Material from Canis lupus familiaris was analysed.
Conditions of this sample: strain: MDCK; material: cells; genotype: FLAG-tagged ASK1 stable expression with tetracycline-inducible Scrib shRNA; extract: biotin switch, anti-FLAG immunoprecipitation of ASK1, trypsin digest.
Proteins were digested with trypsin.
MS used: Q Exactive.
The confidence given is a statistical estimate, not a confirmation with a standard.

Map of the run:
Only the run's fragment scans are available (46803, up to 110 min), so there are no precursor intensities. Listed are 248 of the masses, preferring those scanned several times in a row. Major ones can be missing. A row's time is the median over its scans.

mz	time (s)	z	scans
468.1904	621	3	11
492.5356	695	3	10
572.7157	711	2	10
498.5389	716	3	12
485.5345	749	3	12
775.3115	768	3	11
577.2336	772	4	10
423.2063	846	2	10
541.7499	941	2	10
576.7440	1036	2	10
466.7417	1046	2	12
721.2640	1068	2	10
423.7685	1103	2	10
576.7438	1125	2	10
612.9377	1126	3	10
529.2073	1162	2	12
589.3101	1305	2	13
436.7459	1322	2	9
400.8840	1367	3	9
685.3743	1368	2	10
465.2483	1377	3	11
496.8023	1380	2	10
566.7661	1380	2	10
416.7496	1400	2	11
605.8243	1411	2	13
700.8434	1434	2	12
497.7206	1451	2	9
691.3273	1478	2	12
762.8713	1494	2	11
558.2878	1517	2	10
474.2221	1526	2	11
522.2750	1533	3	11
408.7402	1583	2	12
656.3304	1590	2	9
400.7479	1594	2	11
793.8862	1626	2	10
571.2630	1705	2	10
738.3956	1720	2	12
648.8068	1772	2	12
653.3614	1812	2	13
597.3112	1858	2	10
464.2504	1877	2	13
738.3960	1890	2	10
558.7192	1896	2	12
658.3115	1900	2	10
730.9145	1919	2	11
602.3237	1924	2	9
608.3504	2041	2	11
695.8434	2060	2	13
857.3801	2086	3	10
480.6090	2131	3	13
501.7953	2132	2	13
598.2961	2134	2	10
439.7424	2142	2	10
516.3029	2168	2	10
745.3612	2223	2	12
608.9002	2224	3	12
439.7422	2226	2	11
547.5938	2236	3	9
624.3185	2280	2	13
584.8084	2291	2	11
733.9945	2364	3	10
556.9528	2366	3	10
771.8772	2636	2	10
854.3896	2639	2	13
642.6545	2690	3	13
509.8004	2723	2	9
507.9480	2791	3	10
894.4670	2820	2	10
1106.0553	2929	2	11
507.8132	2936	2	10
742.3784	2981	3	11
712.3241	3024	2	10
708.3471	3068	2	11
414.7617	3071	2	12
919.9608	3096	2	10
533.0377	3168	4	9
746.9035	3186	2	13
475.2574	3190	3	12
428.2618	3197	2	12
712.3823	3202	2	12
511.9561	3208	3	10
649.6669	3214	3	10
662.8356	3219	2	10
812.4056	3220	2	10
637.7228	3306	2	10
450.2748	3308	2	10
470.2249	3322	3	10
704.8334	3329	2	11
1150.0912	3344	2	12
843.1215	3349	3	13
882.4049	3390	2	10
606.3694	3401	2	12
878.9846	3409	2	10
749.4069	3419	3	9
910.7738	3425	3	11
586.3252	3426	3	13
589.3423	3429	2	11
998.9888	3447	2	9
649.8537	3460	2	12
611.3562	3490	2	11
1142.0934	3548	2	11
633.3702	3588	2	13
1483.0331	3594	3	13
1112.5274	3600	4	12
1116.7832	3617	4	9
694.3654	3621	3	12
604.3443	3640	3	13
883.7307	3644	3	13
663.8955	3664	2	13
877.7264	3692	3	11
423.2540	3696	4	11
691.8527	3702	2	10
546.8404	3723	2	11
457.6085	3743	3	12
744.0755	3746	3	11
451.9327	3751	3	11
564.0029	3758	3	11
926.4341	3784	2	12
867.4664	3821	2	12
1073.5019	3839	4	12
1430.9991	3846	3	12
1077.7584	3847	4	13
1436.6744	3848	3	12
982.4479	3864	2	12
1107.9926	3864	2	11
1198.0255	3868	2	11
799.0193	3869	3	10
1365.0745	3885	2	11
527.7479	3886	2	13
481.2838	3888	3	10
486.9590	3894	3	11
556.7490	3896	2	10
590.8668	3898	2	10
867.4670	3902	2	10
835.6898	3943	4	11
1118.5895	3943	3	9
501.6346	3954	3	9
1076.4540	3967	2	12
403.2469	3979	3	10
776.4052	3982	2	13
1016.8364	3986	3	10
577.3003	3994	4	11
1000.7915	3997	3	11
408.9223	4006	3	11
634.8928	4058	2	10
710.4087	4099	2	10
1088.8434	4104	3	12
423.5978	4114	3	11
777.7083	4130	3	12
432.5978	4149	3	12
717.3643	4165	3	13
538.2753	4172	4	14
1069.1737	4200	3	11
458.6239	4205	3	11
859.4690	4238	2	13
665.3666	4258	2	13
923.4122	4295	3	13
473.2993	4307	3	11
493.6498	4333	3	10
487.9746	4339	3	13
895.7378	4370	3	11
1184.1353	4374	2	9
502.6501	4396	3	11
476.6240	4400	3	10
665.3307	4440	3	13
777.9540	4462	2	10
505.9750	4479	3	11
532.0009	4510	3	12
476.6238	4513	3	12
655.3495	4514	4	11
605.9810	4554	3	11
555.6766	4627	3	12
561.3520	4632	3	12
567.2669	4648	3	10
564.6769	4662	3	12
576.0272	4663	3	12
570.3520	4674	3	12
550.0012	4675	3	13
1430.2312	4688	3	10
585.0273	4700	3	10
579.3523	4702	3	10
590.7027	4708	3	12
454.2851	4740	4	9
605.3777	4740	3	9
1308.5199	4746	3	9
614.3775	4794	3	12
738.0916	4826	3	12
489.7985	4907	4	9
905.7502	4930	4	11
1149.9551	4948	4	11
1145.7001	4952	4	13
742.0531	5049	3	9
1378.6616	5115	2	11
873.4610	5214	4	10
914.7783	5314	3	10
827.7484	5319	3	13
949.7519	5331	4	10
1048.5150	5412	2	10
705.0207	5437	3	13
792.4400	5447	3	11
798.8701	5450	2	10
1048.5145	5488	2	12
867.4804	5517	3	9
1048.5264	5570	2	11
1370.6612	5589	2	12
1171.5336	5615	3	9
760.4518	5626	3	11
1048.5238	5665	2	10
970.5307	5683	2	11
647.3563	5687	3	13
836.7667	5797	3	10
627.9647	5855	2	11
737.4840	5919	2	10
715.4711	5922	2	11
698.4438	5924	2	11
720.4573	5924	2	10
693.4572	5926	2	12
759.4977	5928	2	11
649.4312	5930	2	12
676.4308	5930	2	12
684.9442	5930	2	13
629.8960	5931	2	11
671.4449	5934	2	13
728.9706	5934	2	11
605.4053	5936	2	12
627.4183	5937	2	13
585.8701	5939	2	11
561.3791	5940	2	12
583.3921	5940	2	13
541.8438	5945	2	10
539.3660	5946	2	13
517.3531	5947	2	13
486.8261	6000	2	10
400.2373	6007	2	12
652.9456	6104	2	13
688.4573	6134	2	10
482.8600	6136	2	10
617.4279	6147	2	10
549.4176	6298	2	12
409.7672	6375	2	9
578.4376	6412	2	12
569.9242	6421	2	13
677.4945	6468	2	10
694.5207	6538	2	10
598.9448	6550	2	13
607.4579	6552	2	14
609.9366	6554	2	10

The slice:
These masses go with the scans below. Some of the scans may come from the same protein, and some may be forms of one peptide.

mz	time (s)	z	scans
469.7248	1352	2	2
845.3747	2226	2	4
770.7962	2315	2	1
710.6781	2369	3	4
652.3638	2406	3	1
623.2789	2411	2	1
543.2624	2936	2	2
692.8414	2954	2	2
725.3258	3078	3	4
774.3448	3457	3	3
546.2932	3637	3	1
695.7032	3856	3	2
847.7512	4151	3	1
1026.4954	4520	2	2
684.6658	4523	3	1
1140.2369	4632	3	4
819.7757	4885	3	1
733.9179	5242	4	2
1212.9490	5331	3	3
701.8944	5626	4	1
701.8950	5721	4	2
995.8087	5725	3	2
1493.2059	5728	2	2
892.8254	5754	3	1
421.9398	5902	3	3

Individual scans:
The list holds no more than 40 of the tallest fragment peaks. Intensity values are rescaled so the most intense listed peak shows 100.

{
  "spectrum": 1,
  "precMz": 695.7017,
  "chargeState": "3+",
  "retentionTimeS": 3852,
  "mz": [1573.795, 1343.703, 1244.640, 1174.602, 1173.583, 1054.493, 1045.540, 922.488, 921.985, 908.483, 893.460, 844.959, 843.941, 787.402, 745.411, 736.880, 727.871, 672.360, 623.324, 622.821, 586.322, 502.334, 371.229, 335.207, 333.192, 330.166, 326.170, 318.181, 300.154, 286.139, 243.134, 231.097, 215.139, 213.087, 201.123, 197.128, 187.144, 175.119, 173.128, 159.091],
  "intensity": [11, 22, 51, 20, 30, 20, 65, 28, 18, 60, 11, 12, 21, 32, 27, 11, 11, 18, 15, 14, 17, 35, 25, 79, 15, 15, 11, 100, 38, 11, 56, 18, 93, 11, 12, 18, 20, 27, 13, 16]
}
Match: LEGVLTEVAQHYQDTLIR
Confidence: 99%
Also possible: n/a
From: Ras GTPase-activating-like protein IQGAP1 (IQGAP1, A0A8C0RAA7)
Identified fragments: 175.119: y1 +R, 502.334: y4 +TLI, 745.411: y6 +QD, 908.483: y7 +Y, 1045.540: y8 +H, 1244.640: y10 +AQ, 622.821: y10++, 1343.703: y11 +V, 672.360: y11++, 736.880: y12++ +E, 1573.795: y13 +T, 787.402: y13++, 843.941: y14++ +L, 921.985: y16++ +GV, 243.134: b2 +LE, 300.154: b3 +G, 727.871: y12-H2O++, 215.139: a2, 213.087: int(TE-H2O), 231.097: int(TE), 286.139: int(EGV), 330.166: int(TEV), 371.229: int(GVLT), 623.324: y10++ M+1, 922.488: y16++ M+1

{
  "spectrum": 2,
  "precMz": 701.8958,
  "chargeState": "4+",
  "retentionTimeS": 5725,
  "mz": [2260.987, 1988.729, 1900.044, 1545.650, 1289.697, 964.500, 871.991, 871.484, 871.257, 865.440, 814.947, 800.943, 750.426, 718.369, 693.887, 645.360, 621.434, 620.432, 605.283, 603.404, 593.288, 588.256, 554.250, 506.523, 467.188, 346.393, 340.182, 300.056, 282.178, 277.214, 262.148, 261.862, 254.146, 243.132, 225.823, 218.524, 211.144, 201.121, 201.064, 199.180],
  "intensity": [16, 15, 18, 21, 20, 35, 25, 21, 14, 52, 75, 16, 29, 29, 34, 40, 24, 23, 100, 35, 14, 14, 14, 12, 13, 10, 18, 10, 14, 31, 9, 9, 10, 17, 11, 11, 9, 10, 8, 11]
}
Match: KAQLVVIAHDVDPIELVVFLPALC[+45.9877]R
Confidence: 90%
Also possible: n/a
From: 60S ribosomal protein L7a (LOC119877044, A0A8C0PLW8)
Identified fragments: 605.283: y5, 718.369: y6 +L, 865.440: y7 +F, 964.500: y8 +V, 1289.697: b12, 645.360: b12++, 693.887: b13++ +P, 750.426: b14++ +I, 814.947: b15++ +E, 871.484: b16++ +L, 588.256: y5-NH3, 211.144: int(PI), 243.132: int(IE), 282.178: int(LPA), 340.182: int(PIE), 871.991: b16++ M+1

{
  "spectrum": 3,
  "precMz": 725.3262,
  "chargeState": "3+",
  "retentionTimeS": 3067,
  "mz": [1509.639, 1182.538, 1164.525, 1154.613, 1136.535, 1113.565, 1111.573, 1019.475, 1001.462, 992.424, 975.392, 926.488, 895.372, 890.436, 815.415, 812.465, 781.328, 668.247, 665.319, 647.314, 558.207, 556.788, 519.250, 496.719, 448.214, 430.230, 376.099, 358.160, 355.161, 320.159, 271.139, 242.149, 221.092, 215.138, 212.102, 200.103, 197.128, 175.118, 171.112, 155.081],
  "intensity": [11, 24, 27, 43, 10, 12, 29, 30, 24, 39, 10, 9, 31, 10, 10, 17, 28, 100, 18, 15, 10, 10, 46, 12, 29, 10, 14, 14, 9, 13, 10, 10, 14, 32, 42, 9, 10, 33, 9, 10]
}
Match: ELGLDHPGAEYPNIC[+45.9877]AGTDR
Confidence: 90%
Also possible: n/a
From: Uridine phosphorylase 1 (A0A8C0N3G5)
Identified fragments: 175.118: y1 +R, 448.214: y4 +GTD, 519.250: y5 +A, 668.247: y6 +C[+45.9877], 781.328: y7 +I, 895.372: y8 +N, 992.424: y9 +P, 496.719: y9++, 1509.639: y14, 665.319: b6, 890.436: b9 +PGA, 1019.475: b10 +E, 1182.538: b11 +Y, 975.392: y9-NH3, 647.314: b6-H2O, 1001.462: b10-H2O, 1164.525: b11-H2O, 215.138: a2, 155.081: int(PG), 171.112: int(LG), 212.102: int(PN), 355.161: int(PGAE)

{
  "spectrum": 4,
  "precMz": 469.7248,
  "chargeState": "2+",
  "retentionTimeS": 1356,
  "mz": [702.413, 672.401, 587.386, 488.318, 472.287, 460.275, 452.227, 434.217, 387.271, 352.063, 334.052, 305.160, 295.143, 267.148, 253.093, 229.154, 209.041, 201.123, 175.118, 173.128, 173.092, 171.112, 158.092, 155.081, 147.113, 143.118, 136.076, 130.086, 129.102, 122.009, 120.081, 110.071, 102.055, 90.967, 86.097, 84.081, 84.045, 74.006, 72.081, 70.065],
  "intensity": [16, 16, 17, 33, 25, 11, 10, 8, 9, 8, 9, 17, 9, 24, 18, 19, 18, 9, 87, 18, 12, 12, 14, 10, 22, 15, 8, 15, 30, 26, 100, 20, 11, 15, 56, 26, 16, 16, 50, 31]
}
Match: C[+45.9877]SDVTVIR
Confidence: 90%
Also possible: n/a
From: Uridine phosphorylase 1 (A0A8C0N3G5)
Identified fragments: 175.118: y1 +R, 387.271: y3 +VI, 488.318: y4 +T, 587.386: y5 +V, 702.413: y6 +D, 352.063: b3 +C[+45.9877]SD, 158.092: y1-NH3, 334.052: b3-H2O, 122.009: a1, 209.041: a2, 72.081: immonium V, 86.097: immonium L/I

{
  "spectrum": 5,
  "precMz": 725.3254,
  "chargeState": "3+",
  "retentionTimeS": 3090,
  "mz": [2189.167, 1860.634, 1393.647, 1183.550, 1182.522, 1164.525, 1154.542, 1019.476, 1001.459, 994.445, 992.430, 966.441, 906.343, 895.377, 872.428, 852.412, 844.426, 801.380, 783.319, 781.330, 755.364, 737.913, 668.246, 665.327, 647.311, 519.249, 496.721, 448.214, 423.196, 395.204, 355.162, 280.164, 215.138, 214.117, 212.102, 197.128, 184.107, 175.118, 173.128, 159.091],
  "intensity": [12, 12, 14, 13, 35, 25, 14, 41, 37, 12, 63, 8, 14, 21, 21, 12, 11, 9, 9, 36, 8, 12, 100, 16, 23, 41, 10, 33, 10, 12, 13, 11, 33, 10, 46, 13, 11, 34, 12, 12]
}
Same precursor as scan 3 and at about the same time. Recurring here: that scan's y1, y4, y5, y6, y7, y8, y9 and y9++.
Match: ELGLDHPGAEYPNIC[+45.9877]AGTDR
Confidence: 90%
Also possible: n/a
From: Uridine phosphorylase 1 (A0A8C0N3G5)
Identified fragments: 175.118: y1 +R, 448.214: y4 +GTD, 519.249: y5 +A, 668.246: y6 +C[+45.9877], 781.330: y7 +I, 895.377: y8 +N, 992.430: y9 +P, 496.721: y9++, 665.327: b6, 1019.476: b10, 1182.522: b11 +Y, 1393.647: b13 +PN, 647.311: b6-H2O, 801.380: b8-H2O, 872.428: b9-H2O, 1001.459: b10-H2O, 1164.525: b11-H2O, 215.138: a2, 1154.542: a11, 184.107: int(PN-CO), 212.102: int(PN), 355.162: int(PGAE), 423.196: int(GLDH)

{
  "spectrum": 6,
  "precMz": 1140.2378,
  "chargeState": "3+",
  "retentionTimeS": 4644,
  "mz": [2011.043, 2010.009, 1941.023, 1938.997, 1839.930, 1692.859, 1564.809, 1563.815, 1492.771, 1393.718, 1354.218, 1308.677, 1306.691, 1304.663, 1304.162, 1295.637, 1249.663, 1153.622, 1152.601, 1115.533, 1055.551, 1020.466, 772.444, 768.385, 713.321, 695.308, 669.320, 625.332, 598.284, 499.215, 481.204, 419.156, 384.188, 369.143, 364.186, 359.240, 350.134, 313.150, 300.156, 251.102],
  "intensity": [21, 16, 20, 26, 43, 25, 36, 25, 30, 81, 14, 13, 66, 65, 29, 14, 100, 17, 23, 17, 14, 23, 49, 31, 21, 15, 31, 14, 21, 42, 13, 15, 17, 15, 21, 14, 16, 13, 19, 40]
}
Match: SYIEGYVPSQADVAVFEAVSGPPPADLYHALR
Confidence: 99%
Also possible: n/a
From: Elongation factor 1-beta (EEF1B2, A0A8P0TTN3)
Identified fragments: 359.240: y3 +ALR, 772.444: y6 +LYH, 1055.551: y9 +PAD, 1152.601: y10 +P, 1249.663: y11 +P, 625.332: y11++, 1306.691: y12 +G, 1393.718: y13 +S, 1492.771: y14 +V, 1563.815: y15 +A, 1692.859: y16 +E, 1839.930: y17 +F, 1938.997: y18 +V, 2010.009: y19 +A, 1304.162: y25++, 251.102: b2 +SY, 364.186: b3 +I, 713.321: b6 +EGY, 1295.637: y25-NH3++, 695.308: b6-H2O, 300.156: int(IEG), 313.150: int(PSQ), 350.134: int(EGY), 384.188: int(PSQA), 499.215: int(PSQAD), 598.284: int(PSQADV), 1304.663: y25++ M+1, 1564.809: y15 M+1

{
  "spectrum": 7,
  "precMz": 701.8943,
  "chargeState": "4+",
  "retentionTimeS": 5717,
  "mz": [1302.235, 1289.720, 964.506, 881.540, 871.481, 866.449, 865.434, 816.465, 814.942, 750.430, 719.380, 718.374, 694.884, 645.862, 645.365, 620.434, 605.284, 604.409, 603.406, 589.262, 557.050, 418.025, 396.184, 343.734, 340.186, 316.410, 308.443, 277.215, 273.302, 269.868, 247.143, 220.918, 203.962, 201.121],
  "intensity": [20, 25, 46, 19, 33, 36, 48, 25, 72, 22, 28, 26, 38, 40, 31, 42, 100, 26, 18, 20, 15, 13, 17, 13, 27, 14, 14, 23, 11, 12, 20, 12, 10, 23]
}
The same precursor as scan 2 and at about the same time. Shared peaks include that scan's b12++, b14++, b15++, b16++, y5, y6, y7 and y8.
Match: KAQLVVIAHDVDPIELVVFLPALC[+45.9877]R
Confidence: 90%
Also possible: n/a
From: 60S ribosomal protein L7a (LOC119877044, A0A8C0PLW8)
Identified fragments: 605.284: y5, 718.374: y6 +L, 865.434: y7 +F, 964.506: y8 +V, 1289.720: b12, 645.365: b12++, 750.430: b14++ +PI, 814.942: b15++ +E, 871.481: b16++ +L, 247.143: int(VF), 340.186: int(PIE), 645.862: b12++ M+1

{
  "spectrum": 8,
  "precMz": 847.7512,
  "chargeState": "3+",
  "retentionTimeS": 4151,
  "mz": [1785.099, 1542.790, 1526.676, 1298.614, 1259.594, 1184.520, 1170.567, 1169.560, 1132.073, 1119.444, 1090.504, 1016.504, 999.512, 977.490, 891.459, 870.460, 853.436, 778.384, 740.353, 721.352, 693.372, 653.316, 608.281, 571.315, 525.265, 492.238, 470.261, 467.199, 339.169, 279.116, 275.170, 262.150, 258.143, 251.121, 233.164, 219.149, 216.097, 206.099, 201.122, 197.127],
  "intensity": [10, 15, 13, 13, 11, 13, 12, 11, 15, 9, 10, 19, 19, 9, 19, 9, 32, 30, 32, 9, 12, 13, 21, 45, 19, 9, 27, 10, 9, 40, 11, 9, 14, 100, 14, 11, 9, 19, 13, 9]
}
Match: MFLGDNAHLGIINEYLSQSYQK
Confidence: 90%
Also possible: n/a
From: Ras GTPase-activating-like protein IQGAP1 (IQGAP1, A0A8C0RAA7)
Identified fragments: 275.170: y2 +QK, 525.265: y4 +SY, 653.316: y5 +Q, 740.353: y6 +S, 853.436: y7 +L, 1016.504: y8 +Y, 1259.594: y10 +NE, 1542.790: y13 +GII, 1132.073: y20++, 279.116: b2 +MF, 1169.560: b11, 258.143: y2-NH3, 251.121: a2, 201.122: int(LS), 216.097: int(SQ), 470.261: int(IINE), 1170.567: b11 M+1

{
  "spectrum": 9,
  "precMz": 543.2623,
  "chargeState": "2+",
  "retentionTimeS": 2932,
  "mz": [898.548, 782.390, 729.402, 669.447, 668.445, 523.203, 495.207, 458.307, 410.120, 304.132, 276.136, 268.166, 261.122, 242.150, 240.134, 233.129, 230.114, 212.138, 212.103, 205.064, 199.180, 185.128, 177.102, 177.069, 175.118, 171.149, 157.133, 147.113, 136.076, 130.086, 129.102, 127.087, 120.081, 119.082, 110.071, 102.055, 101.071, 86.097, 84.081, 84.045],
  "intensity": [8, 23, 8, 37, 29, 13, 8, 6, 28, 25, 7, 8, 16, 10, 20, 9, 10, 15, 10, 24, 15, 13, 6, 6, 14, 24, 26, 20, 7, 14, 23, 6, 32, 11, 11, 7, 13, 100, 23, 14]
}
Match: M[+15.9949]GVPYC[+45.9877]IIK
Confidence: 90%
Also possible: n/a
From: 60S ribosomal protein L7a (LOC119877044, A0A8C0PLW8)
Identified fragments: 147.113: y1 +K, 782.390: y6, 205.064: b2 +M[+15.9949]G, 304.132: b3 +V, 129.102: y1-H2O, 130.086: y1-NH3, 240.134: b3-CH4SO, 177.069: a2, 276.136: a3, 410.120: int(PYC[+45.9877]), 523.203: int(PYC[+45.9877]I), 84.081: immonium K-NH3, 86.097: immonium L/I, 136.076: immonium Y

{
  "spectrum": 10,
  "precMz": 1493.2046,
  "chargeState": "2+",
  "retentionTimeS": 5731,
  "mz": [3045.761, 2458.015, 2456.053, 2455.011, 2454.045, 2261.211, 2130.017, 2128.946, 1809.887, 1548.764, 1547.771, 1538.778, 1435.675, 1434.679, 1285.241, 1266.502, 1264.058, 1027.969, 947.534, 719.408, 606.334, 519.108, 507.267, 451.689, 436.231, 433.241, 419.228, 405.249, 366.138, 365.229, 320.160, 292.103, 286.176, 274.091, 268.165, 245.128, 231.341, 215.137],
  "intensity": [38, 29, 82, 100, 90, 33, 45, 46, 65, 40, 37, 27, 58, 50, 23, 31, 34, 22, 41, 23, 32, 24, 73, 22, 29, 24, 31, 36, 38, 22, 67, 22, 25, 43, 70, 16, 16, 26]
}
Match: ITAFVPNDGC[+45.9877]LNFIEENDEVLVAGFGR
Confidence: 90%
Also possible: n/a
From: Small ribosomal subunit protein uS12 (RPS23, A0A8I3PLH2)
Identified fragments: 436.231: y4, 507.267: y5 +A, 606.334: y6 +V, 719.408: y7 +L, 947.534: y9 +EV, 1434.679: y13, 1547.771: y14 +I, 215.137: b2 +IT, 286.176: b3 +A, 433.241: b4 +F, 268.165: b3-H2O, 405.249: a4, 320.160: int(TAF), 419.228: int(TAFV), 1435.675: y13 M+1, 1548.764: y14 M+1

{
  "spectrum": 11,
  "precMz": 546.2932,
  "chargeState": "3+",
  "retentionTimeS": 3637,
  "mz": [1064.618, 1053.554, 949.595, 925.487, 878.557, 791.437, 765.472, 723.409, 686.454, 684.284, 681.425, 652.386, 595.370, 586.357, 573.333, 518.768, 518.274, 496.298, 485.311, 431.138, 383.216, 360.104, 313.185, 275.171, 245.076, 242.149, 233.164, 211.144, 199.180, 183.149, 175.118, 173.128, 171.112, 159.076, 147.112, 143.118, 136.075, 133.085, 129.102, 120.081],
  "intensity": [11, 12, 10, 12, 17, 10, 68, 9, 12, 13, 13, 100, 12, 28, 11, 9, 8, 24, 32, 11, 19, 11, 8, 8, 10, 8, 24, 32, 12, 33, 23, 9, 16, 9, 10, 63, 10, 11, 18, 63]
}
Match: GLGTDEDAIIGVLAHR
Confidence: 99%
Also possible: n/a
From: Annexin (ANXA4, A0A8C0P162)
Identified fragments: 175.118: y1 +R, 383.216: y3 +AH, 496.298: y4 +L, 595.370: y5 +V, 652.386: y6 +G, 765.472: y7 +I, 878.557: y8 +I, 949.595: y9 +A, 1064.618: y10 +D, 171.112: b2 +GL, 143.118: a2, 159.076: int(GT), 245.076: int(DE), 360.104: int(DED), 431.138: int(DEDA)

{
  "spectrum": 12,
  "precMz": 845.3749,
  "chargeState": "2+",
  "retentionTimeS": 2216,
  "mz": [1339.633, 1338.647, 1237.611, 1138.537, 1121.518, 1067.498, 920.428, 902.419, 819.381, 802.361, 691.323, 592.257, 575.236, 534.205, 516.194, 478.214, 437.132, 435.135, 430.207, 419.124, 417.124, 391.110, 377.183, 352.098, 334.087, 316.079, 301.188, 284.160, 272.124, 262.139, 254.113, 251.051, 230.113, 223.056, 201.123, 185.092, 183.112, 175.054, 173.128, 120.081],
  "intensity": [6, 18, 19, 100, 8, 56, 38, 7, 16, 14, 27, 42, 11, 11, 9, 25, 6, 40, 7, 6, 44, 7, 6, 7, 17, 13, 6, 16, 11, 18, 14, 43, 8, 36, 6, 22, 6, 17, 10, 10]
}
Match: TC[+45.9877]TTVAFTQVNSEDK
Confidence: 90%
Also possible: n/a
From: 60S ribosomal protein L7a (LOC119877044, A0A8C0PLW8)
Identified fragments: 262.139: y2 +DK, 478.214: y4 +SE, 592.257: y5 +N, 691.323: y6 +V, 819.381: y7 +Q, 920.428: y8 +T, 1067.498: y9 +F, 1138.537: y10 +A, 1237.611: y11 +V, 1338.647: y12 +T, 251.051: b2 +TC[+45.9877], 352.098: b3 +T, 575.236: y5-NH3, 802.361: y7-NH3, 902.419: y8-H2O, 1121.518: y10-NH3, 334.087: b3-H2O, 435.135: b4-H2O, 534.205: b5-H2O, 223.056: a2, 173.128: int(TV-CO), 183.112: int(TV-H2O), 201.123: int(TV), 230.113: int(TQ), 377.183: int(FTQ), 120.081: immonium F

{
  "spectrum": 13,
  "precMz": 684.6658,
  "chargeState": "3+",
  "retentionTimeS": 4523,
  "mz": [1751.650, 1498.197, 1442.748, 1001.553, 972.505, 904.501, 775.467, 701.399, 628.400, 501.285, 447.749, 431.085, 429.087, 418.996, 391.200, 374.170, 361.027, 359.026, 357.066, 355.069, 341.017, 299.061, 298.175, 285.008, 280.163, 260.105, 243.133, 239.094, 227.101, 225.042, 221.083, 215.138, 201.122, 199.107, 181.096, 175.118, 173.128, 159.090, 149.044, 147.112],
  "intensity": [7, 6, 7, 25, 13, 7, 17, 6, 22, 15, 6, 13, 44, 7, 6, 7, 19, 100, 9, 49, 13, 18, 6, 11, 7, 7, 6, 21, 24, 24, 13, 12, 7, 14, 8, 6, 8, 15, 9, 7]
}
Match: ELMQC[+45.9877]ATDLPEFPTVLAK
Confidence: 90%
Also possible: n/a
From: Uridine phosphorylase 1 (A0A8C0N3G5)
Identified fragments: 147.112: y1 +K, 628.400: y6, 775.467: y7 +F, 904.501: y8 +E, 1001.553: y9 +P, 501.285: y9++, 243.133: b2 +EL, 374.170: b3 +M, 201.122: y2-NH3, 215.138: a2, 280.163: int(PTV-H2O), 298.175: int(PTV)

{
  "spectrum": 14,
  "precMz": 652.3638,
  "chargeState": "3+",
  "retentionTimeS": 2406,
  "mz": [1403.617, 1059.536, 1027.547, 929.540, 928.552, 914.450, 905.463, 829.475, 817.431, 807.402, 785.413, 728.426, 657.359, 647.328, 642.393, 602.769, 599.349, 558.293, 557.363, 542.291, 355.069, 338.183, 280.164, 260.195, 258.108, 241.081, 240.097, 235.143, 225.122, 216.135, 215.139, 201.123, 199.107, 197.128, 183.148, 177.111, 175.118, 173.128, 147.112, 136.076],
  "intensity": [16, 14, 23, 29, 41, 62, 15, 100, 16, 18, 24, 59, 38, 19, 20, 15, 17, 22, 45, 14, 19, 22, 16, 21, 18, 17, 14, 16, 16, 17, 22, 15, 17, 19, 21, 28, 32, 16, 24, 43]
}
Match: SKVDQVQEIVTGNPTVIK
Confidence: 99%
Also possible: n/a
From: Ras GTPase-activating-like protein IQGAP1 (IQGAP1, A0A8C0RAA7)
Identified fragments: 147.112: y1 +K, 260.195: y2 +I, 557.363: y5 +PTV, 728.426: y7 +GN, 829.475: y8 +T, 928.552: y9 +V, 216.135: b2 +SK, 558.293: b5 +VDQ, 657.359: b6 +V, 785.413: b7 +Q, 914.450: b8 +E, 1027.547: b9 +I, 199.107: b2-NH3, 173.128: int(VT-CO), 201.123: int(VT), 240.097: int(QE-H2O), 258.108: int(QE)

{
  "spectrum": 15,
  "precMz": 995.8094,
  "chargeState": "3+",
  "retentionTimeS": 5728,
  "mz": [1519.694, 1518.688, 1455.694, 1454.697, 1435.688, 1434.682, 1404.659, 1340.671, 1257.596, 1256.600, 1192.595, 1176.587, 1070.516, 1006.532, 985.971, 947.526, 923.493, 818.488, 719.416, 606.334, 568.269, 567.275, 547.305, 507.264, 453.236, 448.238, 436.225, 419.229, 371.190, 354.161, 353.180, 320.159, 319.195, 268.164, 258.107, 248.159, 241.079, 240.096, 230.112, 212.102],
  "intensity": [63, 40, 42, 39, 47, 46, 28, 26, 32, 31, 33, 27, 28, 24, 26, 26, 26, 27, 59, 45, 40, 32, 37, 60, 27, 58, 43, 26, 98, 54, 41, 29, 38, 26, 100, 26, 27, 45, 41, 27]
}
Same neutral mass as scan 10, in a different charge state and at about the same time. Shared peaks include scan 10's y4, y5, y6, y7, y9 and y13.
Match: ITAFVPNDGC[+45.9877]LNFIEENDEVLVAGFGR
Confidence: 90%
Also possible: n/a
From: Small ribosomal subunit protein uS12 (RPS23, A0A8I3PLH2)
Identified fragments: 436.225: y4, 507.264: y5 +A, 606.334: y6 +V, 719.416: y7 +L, 818.488: y8 +V, 947.526: y9 +E, 1176.587: y11 +ND, 1434.682: y13 +EE, 268.164: b3-H2O, 320.159: int(TAF), 419.229: int(TAFV), 1435.688: y13 M+1

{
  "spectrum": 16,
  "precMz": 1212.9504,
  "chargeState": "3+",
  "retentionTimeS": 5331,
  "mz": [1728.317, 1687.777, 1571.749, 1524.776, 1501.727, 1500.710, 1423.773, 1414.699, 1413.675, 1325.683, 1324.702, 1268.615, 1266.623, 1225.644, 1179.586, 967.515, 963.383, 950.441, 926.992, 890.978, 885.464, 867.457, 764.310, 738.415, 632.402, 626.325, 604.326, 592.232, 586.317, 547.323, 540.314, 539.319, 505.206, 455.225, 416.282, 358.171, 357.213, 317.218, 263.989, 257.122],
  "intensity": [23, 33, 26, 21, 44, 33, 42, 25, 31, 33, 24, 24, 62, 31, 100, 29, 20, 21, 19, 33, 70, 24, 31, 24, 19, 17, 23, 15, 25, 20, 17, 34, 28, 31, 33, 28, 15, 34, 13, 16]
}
Match: IGTSGGIGLEPGSVVVTQQAVDASFSPMFEQMVLGK
Confidence: 90%
Also possible: n/a
From: Uridine phosphorylase 1 (A0A8C0N3G5)
Identified fragments: 317.218: y3 +LGK, 416.282: y4 +V, 547.323: y5 +M, 1179.586: y10, 1266.623: y11 +S, 1413.675: y12 +F, 1500.710: y13 +S, 1571.749: y14 +A, 586.317: b7, 885.464: b10 +GLE, 1225.644: b14, 1324.702: b15 +V, 1423.773: b16 +V, 455.225: b6-H2O, 738.415: b9-H2O, 867.457: b10-H2O, 257.122: int(QQ), 358.171: int(TQQ), 505.206: int(PMFE), 539.319: int(PGSVVV), 764.310: int(PMFEQM)

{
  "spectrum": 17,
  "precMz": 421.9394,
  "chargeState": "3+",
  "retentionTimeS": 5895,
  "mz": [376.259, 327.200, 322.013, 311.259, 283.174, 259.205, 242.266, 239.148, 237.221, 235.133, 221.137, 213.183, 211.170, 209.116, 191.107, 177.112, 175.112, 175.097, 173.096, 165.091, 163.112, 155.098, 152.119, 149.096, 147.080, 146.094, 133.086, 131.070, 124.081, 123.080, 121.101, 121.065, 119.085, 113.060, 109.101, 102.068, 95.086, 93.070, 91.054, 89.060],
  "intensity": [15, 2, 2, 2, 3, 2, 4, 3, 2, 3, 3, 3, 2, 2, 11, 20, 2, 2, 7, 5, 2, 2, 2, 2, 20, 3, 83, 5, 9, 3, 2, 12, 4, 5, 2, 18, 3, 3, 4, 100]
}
Match: no confident match

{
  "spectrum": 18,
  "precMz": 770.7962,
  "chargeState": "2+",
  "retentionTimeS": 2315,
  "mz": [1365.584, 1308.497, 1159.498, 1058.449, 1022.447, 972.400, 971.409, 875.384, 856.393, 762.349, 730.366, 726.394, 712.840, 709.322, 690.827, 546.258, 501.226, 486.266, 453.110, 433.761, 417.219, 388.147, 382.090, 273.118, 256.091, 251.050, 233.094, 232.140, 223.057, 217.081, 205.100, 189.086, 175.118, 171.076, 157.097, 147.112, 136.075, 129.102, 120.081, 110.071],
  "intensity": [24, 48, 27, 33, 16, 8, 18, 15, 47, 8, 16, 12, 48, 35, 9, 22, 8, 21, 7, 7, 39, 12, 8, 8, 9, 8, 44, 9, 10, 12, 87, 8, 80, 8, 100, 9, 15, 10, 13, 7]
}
Match: TMC[+45.9877]TSDFYEGQGR
Confidence: 90%
Also possible: n/a
From: Uridine phosphorylase 1 (A0A8C0N3G5)
Identified fragments: 175.118: y1 +R, 232.140: y2 +G, 417.219: y4 +GQ, 546.258: y5 +E, 709.322: y6 +Y, 856.393: y7 +F, 971.409: y8 +D, 1058.449: y9 +S, 1159.498: y10 +T, 1308.497: y11 +C[+45.9877], 233.094: b2 +TM, 382.090: b3 +C[+45.9877], 205.100: a2, 171.076: int(TS-H2O), 189.086: int(TS), 223.057: int(C[+45.9877]T-CO), 251.050: int(C[+45.9877]T), 453.110: int(C[+45.9877]TSD), 120.081: immonium F, 136.075: immonium Y

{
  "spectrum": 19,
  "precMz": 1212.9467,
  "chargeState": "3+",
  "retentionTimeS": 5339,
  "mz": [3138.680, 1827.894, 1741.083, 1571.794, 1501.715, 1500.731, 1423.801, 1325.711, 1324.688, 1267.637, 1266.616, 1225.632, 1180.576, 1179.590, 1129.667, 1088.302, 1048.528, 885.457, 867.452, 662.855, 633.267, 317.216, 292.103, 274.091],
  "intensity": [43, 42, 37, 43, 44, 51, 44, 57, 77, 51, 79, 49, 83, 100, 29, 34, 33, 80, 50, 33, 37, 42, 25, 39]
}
Same precursor as scan 16 and at about the same time. The peaks in common include that scan's b10, b14, b15, b16, y3, y10, y11 and y13.
Match: IGTSGGIGLEPGSVVVTQQAVDASFSPMFEQMVLGK
Confidence: 60%
Also possible: n/a
From: Uridine phosphorylase 1 (A0A8C0N3G5), if the peptide is right
Identified fragments: 317.216: y3 +LGK, 1179.590: y10, 1266.616: y11 +S, 1500.731: y13 +SF, 885.457: b10, 1225.632: b14, 1324.688: b15 +V, 1423.801: b16 +V, 867.452: b10-H2O, 633.267: int(PMFEQ)

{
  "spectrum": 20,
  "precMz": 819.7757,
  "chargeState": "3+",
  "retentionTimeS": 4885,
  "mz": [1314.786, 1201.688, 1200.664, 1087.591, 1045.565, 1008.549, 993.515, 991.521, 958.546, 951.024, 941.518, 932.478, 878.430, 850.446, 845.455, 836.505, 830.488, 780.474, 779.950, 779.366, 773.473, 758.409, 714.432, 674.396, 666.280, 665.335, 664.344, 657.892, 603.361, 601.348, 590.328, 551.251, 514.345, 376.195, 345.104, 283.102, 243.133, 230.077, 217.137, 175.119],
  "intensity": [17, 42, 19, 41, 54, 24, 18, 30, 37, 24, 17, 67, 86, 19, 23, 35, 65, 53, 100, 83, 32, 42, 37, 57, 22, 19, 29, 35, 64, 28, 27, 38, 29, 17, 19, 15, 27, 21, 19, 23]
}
Match: VNTSSALANVDLALEQGVAPALFR selected as M+1
Confidence: 85%
Also possible: n/a
From: Ras GTPase-activating-like protein IQGAP1 (IQGAP1, A0A8C0RAA7)
Identified fragments: 175.119: y1 +R, 603.361: y5, 674.396: y6 +A, 773.473: y7 +V, 830.488: y8 +G, 958.546: y9 +Q, 1087.591: y10 +E, 1200.664: y11 +L, 941.518: y9-NH3

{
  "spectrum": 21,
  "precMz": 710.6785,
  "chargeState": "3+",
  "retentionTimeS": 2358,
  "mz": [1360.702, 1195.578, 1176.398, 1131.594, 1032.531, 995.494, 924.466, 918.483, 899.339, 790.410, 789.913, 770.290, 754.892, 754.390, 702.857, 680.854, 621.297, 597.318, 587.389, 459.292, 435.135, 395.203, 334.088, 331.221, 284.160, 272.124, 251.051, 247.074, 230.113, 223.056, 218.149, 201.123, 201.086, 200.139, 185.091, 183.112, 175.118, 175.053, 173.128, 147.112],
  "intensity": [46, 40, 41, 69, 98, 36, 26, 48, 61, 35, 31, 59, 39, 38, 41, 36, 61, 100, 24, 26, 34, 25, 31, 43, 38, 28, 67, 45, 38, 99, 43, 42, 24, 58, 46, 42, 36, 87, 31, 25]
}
Compared with scan 12, the neutral mass is about 440.28 Da heavier. Recurring here: scan 12's b2. Shifted by that mass: scan 12's y4 to 918.483 (y9 here), y5 to 1032.531 (y10 here), y6 to 1131.594 (y11 here), y8 to 1360.702 (y13 here).
Match: TC[+45.9877]TTVAFTQVNSEDKGALAK
Confidence: 90%
Also possible: n/a
From: 60S ribosomal protein L7a (LOC119877044, A0A8C0PLW8)
Identified fragments: 147.112: y1 +K, 218.149: y2 +A, 459.292: y5 +GAL, 587.389: y6 +K, 918.483: y9 +SED, 1032.531: y10 +N, 1131.594: y11 +V, 1360.702: y13 +TQ, 680.854: y13++, 754.390: y14++ +F, 789.913: y15++ +A, 251.051: b2 +TC[+45.9877], 200.139: y2-H2O, 201.123: y2-NH3, 334.088: b3-H2O, 435.135: b4-H2O, 223.056: a2, 230.113: int(TQ), 754.892: y14++ M+1, 790.410: y15++ M+1

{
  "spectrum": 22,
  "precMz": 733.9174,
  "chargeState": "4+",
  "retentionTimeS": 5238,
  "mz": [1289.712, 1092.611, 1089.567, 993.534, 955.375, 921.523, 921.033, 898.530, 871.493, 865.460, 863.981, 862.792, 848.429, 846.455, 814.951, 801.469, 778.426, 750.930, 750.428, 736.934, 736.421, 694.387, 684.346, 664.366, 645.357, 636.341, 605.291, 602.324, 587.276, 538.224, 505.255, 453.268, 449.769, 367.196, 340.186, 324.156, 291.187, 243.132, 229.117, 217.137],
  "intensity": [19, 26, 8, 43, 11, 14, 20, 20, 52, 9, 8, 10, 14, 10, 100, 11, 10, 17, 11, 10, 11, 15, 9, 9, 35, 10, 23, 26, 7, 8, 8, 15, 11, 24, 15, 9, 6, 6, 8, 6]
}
Against scan 2, the neutral mass is about 128.09 Da heavier. Shared peaks include that scan's b12, b12++, b14++, b15++ and b16++. Moved by the same mass: that scan's y6 to 846.455 (y7 here), y7 to 993.534 (y8 here), y8 to 1092.611 (y9 here).
Match: KAQLVVIAHDVDPIELVVFLPALC[+45.9877]RK
Confidence: 90%
Also possible: n/a
From: 60S ribosomal protein L7a (LOC119877044, A0A8C0PLW8)
Identified fragments: 636.341: y5, 367.196: y6++ +P, 846.455: y7 +L, 993.534: y8 +F, 1092.611: y9 +V, 1289.712: b12, 645.357: b12++, 750.428: b14++ +PI, 814.951: b15++ +E, 871.493: b16++ +L, 921.033: b17++ +V, 243.132: int(IE), 340.186: int(PIE), 453.268: int(PIEL), 587.276: int(PALC[+45.9877]R), 750.930: b14++ M+1

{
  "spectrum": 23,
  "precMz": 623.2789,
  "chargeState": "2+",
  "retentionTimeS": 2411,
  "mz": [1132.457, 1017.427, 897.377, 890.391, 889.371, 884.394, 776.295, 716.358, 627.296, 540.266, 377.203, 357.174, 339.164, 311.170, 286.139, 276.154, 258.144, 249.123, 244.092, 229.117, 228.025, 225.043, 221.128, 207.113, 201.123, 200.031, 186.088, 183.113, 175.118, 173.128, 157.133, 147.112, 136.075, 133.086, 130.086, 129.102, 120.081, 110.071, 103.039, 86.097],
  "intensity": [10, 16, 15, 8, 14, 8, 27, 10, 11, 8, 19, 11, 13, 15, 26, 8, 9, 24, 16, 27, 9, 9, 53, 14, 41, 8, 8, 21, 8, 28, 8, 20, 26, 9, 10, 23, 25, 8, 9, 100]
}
Match: LDGALC[+45.9877]SYTEK
Confidence: 90%
Also possible: n/a
From: Uridine phosphorylase 1 (A0A8C0N3G5)
Identified fragments: 147.112: y1 +K, 276.154: y2 +E, 377.203: y3 +T, 540.266: y4 +Y, 627.296: y5 +S, 776.295: y6 +C[+45.9877], 889.371: y7 +L, 1017.427: y9 +GA, 1132.457: y10 +D, 229.117: b2 +LD, 286.139: b3 +G, 357.174: b4 +A, 129.102: y1-H2O, 130.086: y1-NH3, 339.164: b4-H2O, 201.123: a2, 258.144: a3, 244.092: int(DGA), 86.097: immonium L/I, 136.075: immonium Y

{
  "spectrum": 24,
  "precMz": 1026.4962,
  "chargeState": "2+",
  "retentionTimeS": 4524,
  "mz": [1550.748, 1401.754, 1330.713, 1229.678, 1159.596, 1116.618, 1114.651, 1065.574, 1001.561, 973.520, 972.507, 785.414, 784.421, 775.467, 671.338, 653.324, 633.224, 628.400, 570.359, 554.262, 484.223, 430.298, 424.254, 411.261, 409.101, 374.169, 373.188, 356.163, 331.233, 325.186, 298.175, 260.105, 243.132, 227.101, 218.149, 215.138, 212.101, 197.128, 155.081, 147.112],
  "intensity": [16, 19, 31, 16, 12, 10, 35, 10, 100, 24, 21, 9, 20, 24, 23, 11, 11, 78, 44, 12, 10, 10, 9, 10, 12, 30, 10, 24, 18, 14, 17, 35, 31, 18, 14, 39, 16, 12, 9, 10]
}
The same neutral mass as scan 13, at another charge and at about the same time. Recurring here: that scan's b2, b3, y1, y6, y7 and y9.
Match: ELMQC[+45.9877]ATDLPEFPTVLAK
Confidence: 90%
Also possible: n/a
From: Uridine phosphorylase 1 (A0A8C0N3G5)
Identified fragments: 147.112: y1 +K, 218.149: y2 +A, 331.233: y3 +L, 430.298: y4 +V, 628.400: y6 +PT, 775.467: y7 +F, 1001.561: y9 +PE, 1114.651: y10 +L, 1229.678: y11 +D, 1330.713: y12 +T, 1401.754: y13 +A, 1550.748: y14 +C[+45.9877], 243.132: b2 +EL, 374.169: b3 +M, 356.163: b3-H2O, 484.223: b4-H2O, 633.224: b5-H2O, 215.138: a2, 227.101: int(PE), 260.105: int(MQ), 298.175: int(PTV), 373.188: int(LMQ), 409.101: int(MQC[+45.9877]), 411.261: int(PTVL), 671.338: int(PEFPTV)

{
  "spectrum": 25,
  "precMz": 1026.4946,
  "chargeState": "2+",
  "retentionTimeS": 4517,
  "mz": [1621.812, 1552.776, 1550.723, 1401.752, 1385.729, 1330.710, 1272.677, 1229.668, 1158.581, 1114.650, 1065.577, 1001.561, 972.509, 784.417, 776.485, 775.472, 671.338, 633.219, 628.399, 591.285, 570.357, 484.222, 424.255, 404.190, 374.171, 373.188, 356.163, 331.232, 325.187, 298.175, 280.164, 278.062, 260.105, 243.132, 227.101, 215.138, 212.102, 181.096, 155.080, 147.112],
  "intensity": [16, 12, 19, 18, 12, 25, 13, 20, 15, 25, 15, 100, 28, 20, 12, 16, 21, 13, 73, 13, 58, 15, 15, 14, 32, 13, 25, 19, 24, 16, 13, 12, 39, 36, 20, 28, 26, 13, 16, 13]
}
The same neutral mass as scan 13, at another charge and at about the same time. Recurring here: scan 13's b2, b3, y1, y6, y7 and y9.
Match: ELMQC[+45.9877]ATDLPEFPTVLAK
Confidence: 90%
Also possible: n/a
From: Uridine phosphorylase 1 (A0A8C0N3G5)
Identified fragments: 147.112: y1 +K, 331.232: y3 +LA, 628.399: y6 +PTV, 775.472: y7 +F, 1001.561: y9 +PE, 1114.650: y10 +L, 1229.668: y11 +D, 1330.710: y12 +T, 1401.752: y13 +A, 243.132: b2 +EL, 374.171: b3 +M, 356.163: b3-H2O, 484.222: b4-H2O, 633.219: b5-H2O, 215.138: a2, 227.101: int(PE), 260.105: int(MQ), 278.062: int(QC[+45.9877]), 280.164: int(PTV-H2O), 298.175: int(PTV), 373.188: int(LMQ), 671.338: int(PEFPTV)

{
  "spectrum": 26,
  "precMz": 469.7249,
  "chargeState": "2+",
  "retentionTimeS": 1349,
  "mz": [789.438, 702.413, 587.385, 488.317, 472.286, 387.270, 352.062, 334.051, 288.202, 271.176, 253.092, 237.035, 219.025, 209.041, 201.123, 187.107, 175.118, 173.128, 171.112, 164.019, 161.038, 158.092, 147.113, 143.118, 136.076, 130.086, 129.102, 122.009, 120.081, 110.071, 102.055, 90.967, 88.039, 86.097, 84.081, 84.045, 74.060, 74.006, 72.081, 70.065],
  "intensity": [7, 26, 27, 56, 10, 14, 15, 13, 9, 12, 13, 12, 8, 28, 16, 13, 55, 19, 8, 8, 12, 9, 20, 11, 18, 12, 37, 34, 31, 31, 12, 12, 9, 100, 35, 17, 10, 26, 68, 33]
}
The same precursor as scan 4 and at about the same time. The peaks in common include scan 4's b3, y1, y3, y4, y5 and y6.
Match: C[+45.9877]SDVTVIR
Confidence: 90%
Also possible: n/a
From: Uridine phosphorylase 1 (A0A8C0N3G5)
Identified fragments: 175.118: y1 +R, 288.202: y2 +I, 387.270: y3 +V, 488.317: y4 +T, 587.385: y5 +V, 702.413: y6 +D, 789.438: y7 +S, 237.035: b2 +C[+45.9877]S, 352.062: b3 +D, 158.092: y1-NH3, 271.176: y2-NH3, 219.025: b2-H2O, 334.051: b3-H2O, 122.009: a1, 209.041: a2, 173.128: int(VT-CO), 201.123: int(VT), 72.081: immonium V, 74.060: immonium T, 86.097: immonium L/I, 88.039: immonium D

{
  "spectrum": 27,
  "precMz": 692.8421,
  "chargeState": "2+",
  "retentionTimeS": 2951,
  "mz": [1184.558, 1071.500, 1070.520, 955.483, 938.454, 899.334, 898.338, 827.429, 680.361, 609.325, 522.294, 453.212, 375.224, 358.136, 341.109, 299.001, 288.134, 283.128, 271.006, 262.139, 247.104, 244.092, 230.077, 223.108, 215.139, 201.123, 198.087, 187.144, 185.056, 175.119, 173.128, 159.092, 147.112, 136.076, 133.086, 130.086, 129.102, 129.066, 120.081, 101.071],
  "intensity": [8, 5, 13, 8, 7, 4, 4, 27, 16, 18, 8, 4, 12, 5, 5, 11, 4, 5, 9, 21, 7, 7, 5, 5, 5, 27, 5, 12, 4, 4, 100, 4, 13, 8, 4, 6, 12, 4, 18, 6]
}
Match: SLNDQFASFIDK
Confidence: 99%
Also possible: n/a
From: Keratin 4 (KRT4, A0A8C0NYS3) (or a close relative)
Identified fragments: 147.112: y1 +K, 262.139: y2 +D, 375.224: y3 +I, 522.294: y4 +F, 609.325: y5 +S, 680.361: y6 +A, 827.429: y7 +F, 955.483: y8 +Q, 1070.520: y9 +D, 1184.558: y10 +N, 201.123: b2 +SL, 129.102: y1-H2O, 130.086: y1-NH3, 938.454: y8-NH3, 173.128: a2, 230.077: int(ND), 244.092: int(DQ), 358.136: int(NDQ), 453.212: int(FASF), 101.071: immonium Q, 120.081: immonium F

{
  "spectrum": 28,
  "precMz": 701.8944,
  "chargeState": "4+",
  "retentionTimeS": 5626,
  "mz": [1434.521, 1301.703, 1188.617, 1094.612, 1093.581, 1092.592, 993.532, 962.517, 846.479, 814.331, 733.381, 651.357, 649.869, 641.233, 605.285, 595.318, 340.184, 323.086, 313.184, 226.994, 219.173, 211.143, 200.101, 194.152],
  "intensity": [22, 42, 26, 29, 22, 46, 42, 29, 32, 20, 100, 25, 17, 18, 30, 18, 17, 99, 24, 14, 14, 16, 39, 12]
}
Match: AQLVVIAHDVDPIELVVFLPALC[+45.9877]RK
Confidence: 90%
Also possible: n/a
From: 60S ribosomal protein L7a (LOC119877044, A0A8C0PLW8)
Identified fragments: 733.381: y6, 993.532: y8 +FL, 1092.592: y9 +V, 200.101: b2 +AQ, 313.184: b3 +L, 340.184: int(PIE)

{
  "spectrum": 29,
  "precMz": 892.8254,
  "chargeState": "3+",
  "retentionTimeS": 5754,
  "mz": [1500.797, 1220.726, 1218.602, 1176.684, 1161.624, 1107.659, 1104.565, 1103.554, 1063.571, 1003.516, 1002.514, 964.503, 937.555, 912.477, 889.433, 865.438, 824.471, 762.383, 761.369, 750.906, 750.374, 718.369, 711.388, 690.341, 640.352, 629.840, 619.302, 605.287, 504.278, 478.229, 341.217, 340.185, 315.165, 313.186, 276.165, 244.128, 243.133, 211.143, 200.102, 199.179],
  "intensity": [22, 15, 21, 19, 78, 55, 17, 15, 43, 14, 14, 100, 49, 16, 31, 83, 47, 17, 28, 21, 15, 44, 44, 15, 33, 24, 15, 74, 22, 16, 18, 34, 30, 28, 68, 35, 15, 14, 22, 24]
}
Compared with scan 7, the neutral mass is about 128.09 Da lighter. Shared peaks include scan 7's y5, y6, y7 and y8. Shifted by that mass, divided by the ion's charge: that scan's b12 to 1161.624 (b11 here), b15++ to 750.906 (b14++ here).
Match: AQLVVIAHDVDPIELVVFLPALC[+45.9877]R
Confidence: 90%
Also possible: n/a
From: 60S ribosomal protein L7a (LOC119877044, A0A8C0PLW8)
Identified fragments: 605.287: y5, 718.369: y6 +L, 865.438: y7 +F, 964.503: y8 +V, 1063.571: y9 +V, 200.102: b2 +AQ, 313.186: b3 +L, 1161.624: b11, 629.840: b12++ +P, 1500.797: b14 +IE, 750.906: b14++, 211.143: int(PI), 243.133: int(IE), 340.185: int(PIE), 341.217: int(QLV)

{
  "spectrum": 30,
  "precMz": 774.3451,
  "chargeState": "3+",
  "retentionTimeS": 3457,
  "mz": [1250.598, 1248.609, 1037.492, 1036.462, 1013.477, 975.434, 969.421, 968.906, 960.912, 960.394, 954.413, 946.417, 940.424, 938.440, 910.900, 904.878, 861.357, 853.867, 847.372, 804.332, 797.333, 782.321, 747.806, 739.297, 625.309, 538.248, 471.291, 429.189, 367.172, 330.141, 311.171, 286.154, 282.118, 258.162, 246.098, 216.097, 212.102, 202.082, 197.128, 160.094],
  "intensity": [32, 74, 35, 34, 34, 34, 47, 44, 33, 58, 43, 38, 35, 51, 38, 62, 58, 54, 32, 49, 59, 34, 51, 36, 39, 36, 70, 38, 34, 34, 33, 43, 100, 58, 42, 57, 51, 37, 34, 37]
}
Match: unassigned

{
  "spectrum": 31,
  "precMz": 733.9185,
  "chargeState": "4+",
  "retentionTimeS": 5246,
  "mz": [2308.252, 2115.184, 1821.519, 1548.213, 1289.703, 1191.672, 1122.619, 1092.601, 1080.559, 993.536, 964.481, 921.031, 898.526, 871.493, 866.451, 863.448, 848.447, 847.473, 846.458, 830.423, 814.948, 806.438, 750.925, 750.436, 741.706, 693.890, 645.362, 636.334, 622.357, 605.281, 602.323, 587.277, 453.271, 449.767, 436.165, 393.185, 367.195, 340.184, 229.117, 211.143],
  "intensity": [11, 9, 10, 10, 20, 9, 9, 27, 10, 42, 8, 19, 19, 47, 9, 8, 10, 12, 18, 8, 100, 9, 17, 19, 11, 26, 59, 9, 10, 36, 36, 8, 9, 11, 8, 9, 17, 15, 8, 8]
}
The same precursor as scan 22 and at about the same time. Shared peaks include that scan's b15++, b16++, b17++, y5, y6++, y7, y8 and y9.
Match: KAQLVVIAHDVDPIELVVFLPALC[+45.9877]RK
Confidence: 90%
Also possible: n/a
From: 60S ribosomal protein L7a (LOC119877044, A0A8C0PLW8)
Identified fragments: 636.334: y5, 367.195: y6++ +P, 846.458: y7 +L, 993.536: y8 +F, 1092.601: y9 +V, 1191.672: y10 +V, 1289.703: b12, 645.362: b12++, 693.890: b13++ +P, 750.436: b14++ +I, 814.948: b15++ +E, 871.493: b16++ +L, 921.031: b17++ +V, 806.438: b15-NH3++, 211.143: int(PI), 340.184: int(PIE), 453.271: int(PIEL), 587.277: int(PALC[+45.9877]R)

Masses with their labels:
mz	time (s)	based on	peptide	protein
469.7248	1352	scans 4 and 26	C[+45.9877]SDVTVIR	Uridine phosphorylase 1 (A0A8C0N3G5)
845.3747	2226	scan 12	TC[+45.9877]TTVAFTQVNSEDK	60S ribosomal protein L7a (A0A8C0PLW8)
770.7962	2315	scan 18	TMC[+45.9877]TSDFYEGQGR	Uridine phosphorylase 1 (A0A8C0N3G5)
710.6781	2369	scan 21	TC[+45.9877]TTVAFTQVNSEDKGALAK	60S ribosomal protein L7a (A0A8C0PLW8)
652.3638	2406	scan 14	SKVDQVQEIVTGNPTVIK	IQGAP1
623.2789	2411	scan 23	LDGALC[+45.9877]SYTEK	Uridine phosphorylase 1 (A0A8C0N3G5)
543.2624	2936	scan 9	M[+15.9949]GVPYC[+45.9877]IIK	60S ribosomal protein L7a (A0A8C0PLW8)
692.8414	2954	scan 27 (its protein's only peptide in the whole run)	SLNDQFASFIDK	KRT4 (or a close relative) (rests on one peptide)
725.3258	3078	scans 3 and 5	ELGLDHPGAEYPNIC[+45.9877]AGTDR	Uridine phosphorylase 1 (A0A8C0N3G5)
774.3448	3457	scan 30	unknown	-
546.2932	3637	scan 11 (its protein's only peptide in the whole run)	GLGTDEDAIIGVLAHR	ANXA4 (rests on one peptide)
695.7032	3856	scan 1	LEGVLTEVAQHYQDTLIR	IQGAP1
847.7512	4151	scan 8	MFLGDNAHLGIINEYLSQSYQK	IQGAP1
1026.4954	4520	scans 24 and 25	ELMQC[+45.9877]ATDLPEFPTVLAK	Uridine phosphorylase 1 (A0A8C0N3G5)
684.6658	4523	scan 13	ELMQC[+45.9877]ATDLPEFPTVLAK	Uridine phosphorylase 1 (A0A8C0N3G5)
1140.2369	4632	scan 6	SYIEGYVPSQADVAVFEAVSGPPPADLYHALR	EEF1B2
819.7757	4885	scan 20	VNTSSALANVDLALEQGVAPALFR selected as M+1	IQGAP1
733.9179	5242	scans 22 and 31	KAQLVVIAHDVDPIELVVFLPALC[+45.9877]RK	60S ribosomal protein L7a (A0A8C0PLW8)
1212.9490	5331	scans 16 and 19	IGTSGGIGLEPGSVVVTQQAVDASFSPMFEQMVLGK	Uridine phosphorylase 1 (A0A8C0N3G5)
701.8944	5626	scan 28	AQLVVIAHDVDPIELVVFLPALC[+45.9877]RK	60S ribosomal protein L7a (A0A8C0PLW8)
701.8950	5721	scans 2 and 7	KAQLVVIAHDVDPIELVVFLPALC[+45.9877]R	60S ribosomal protein L7a (A0A8C0PLW8)
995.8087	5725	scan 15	ITAFVPNDGC[+45.9877]LNFIEENDEVLVAGFGR	RPS23
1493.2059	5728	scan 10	ITAFVPNDGC[+45.9877]LNFIEENDEVLVAGFGR	RPS23
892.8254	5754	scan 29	AQLVVIAHDVDPIELVVFLPALC[+45.9877]R	60S ribosomal protein L7a (A0A8C0PLW8)
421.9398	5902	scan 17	unknown	-

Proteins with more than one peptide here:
- Scans 1, 8, 14 and 20: 4 peptides of Ras GTPase-activating-like protein IQGAP1 (IQGAP1, A0A8C0RAA7). These scans cover residues 303-326, 568-585, 1036-1053 and 1240-1261 of its 1657 residues.
- Scans 2, 7, 9, 12, 21, 22, 28, 29 and 31: 7 peptides of 60S ribosomal protein L7a (LOC119877044, A0A8C0PLW8). These scans cover residues 156-190 and 203-222 of its 271 residues.
- Scans 3, 4, 5, 13, 16, 18, 23, 24, 25 and 26: 6 peptides of Uridine phosphorylase 1 (A0A8C0N3G5). These scans cover residues 206-225, 262-305 and 320-361 of its 600 residues. Scan 19 may belong here too.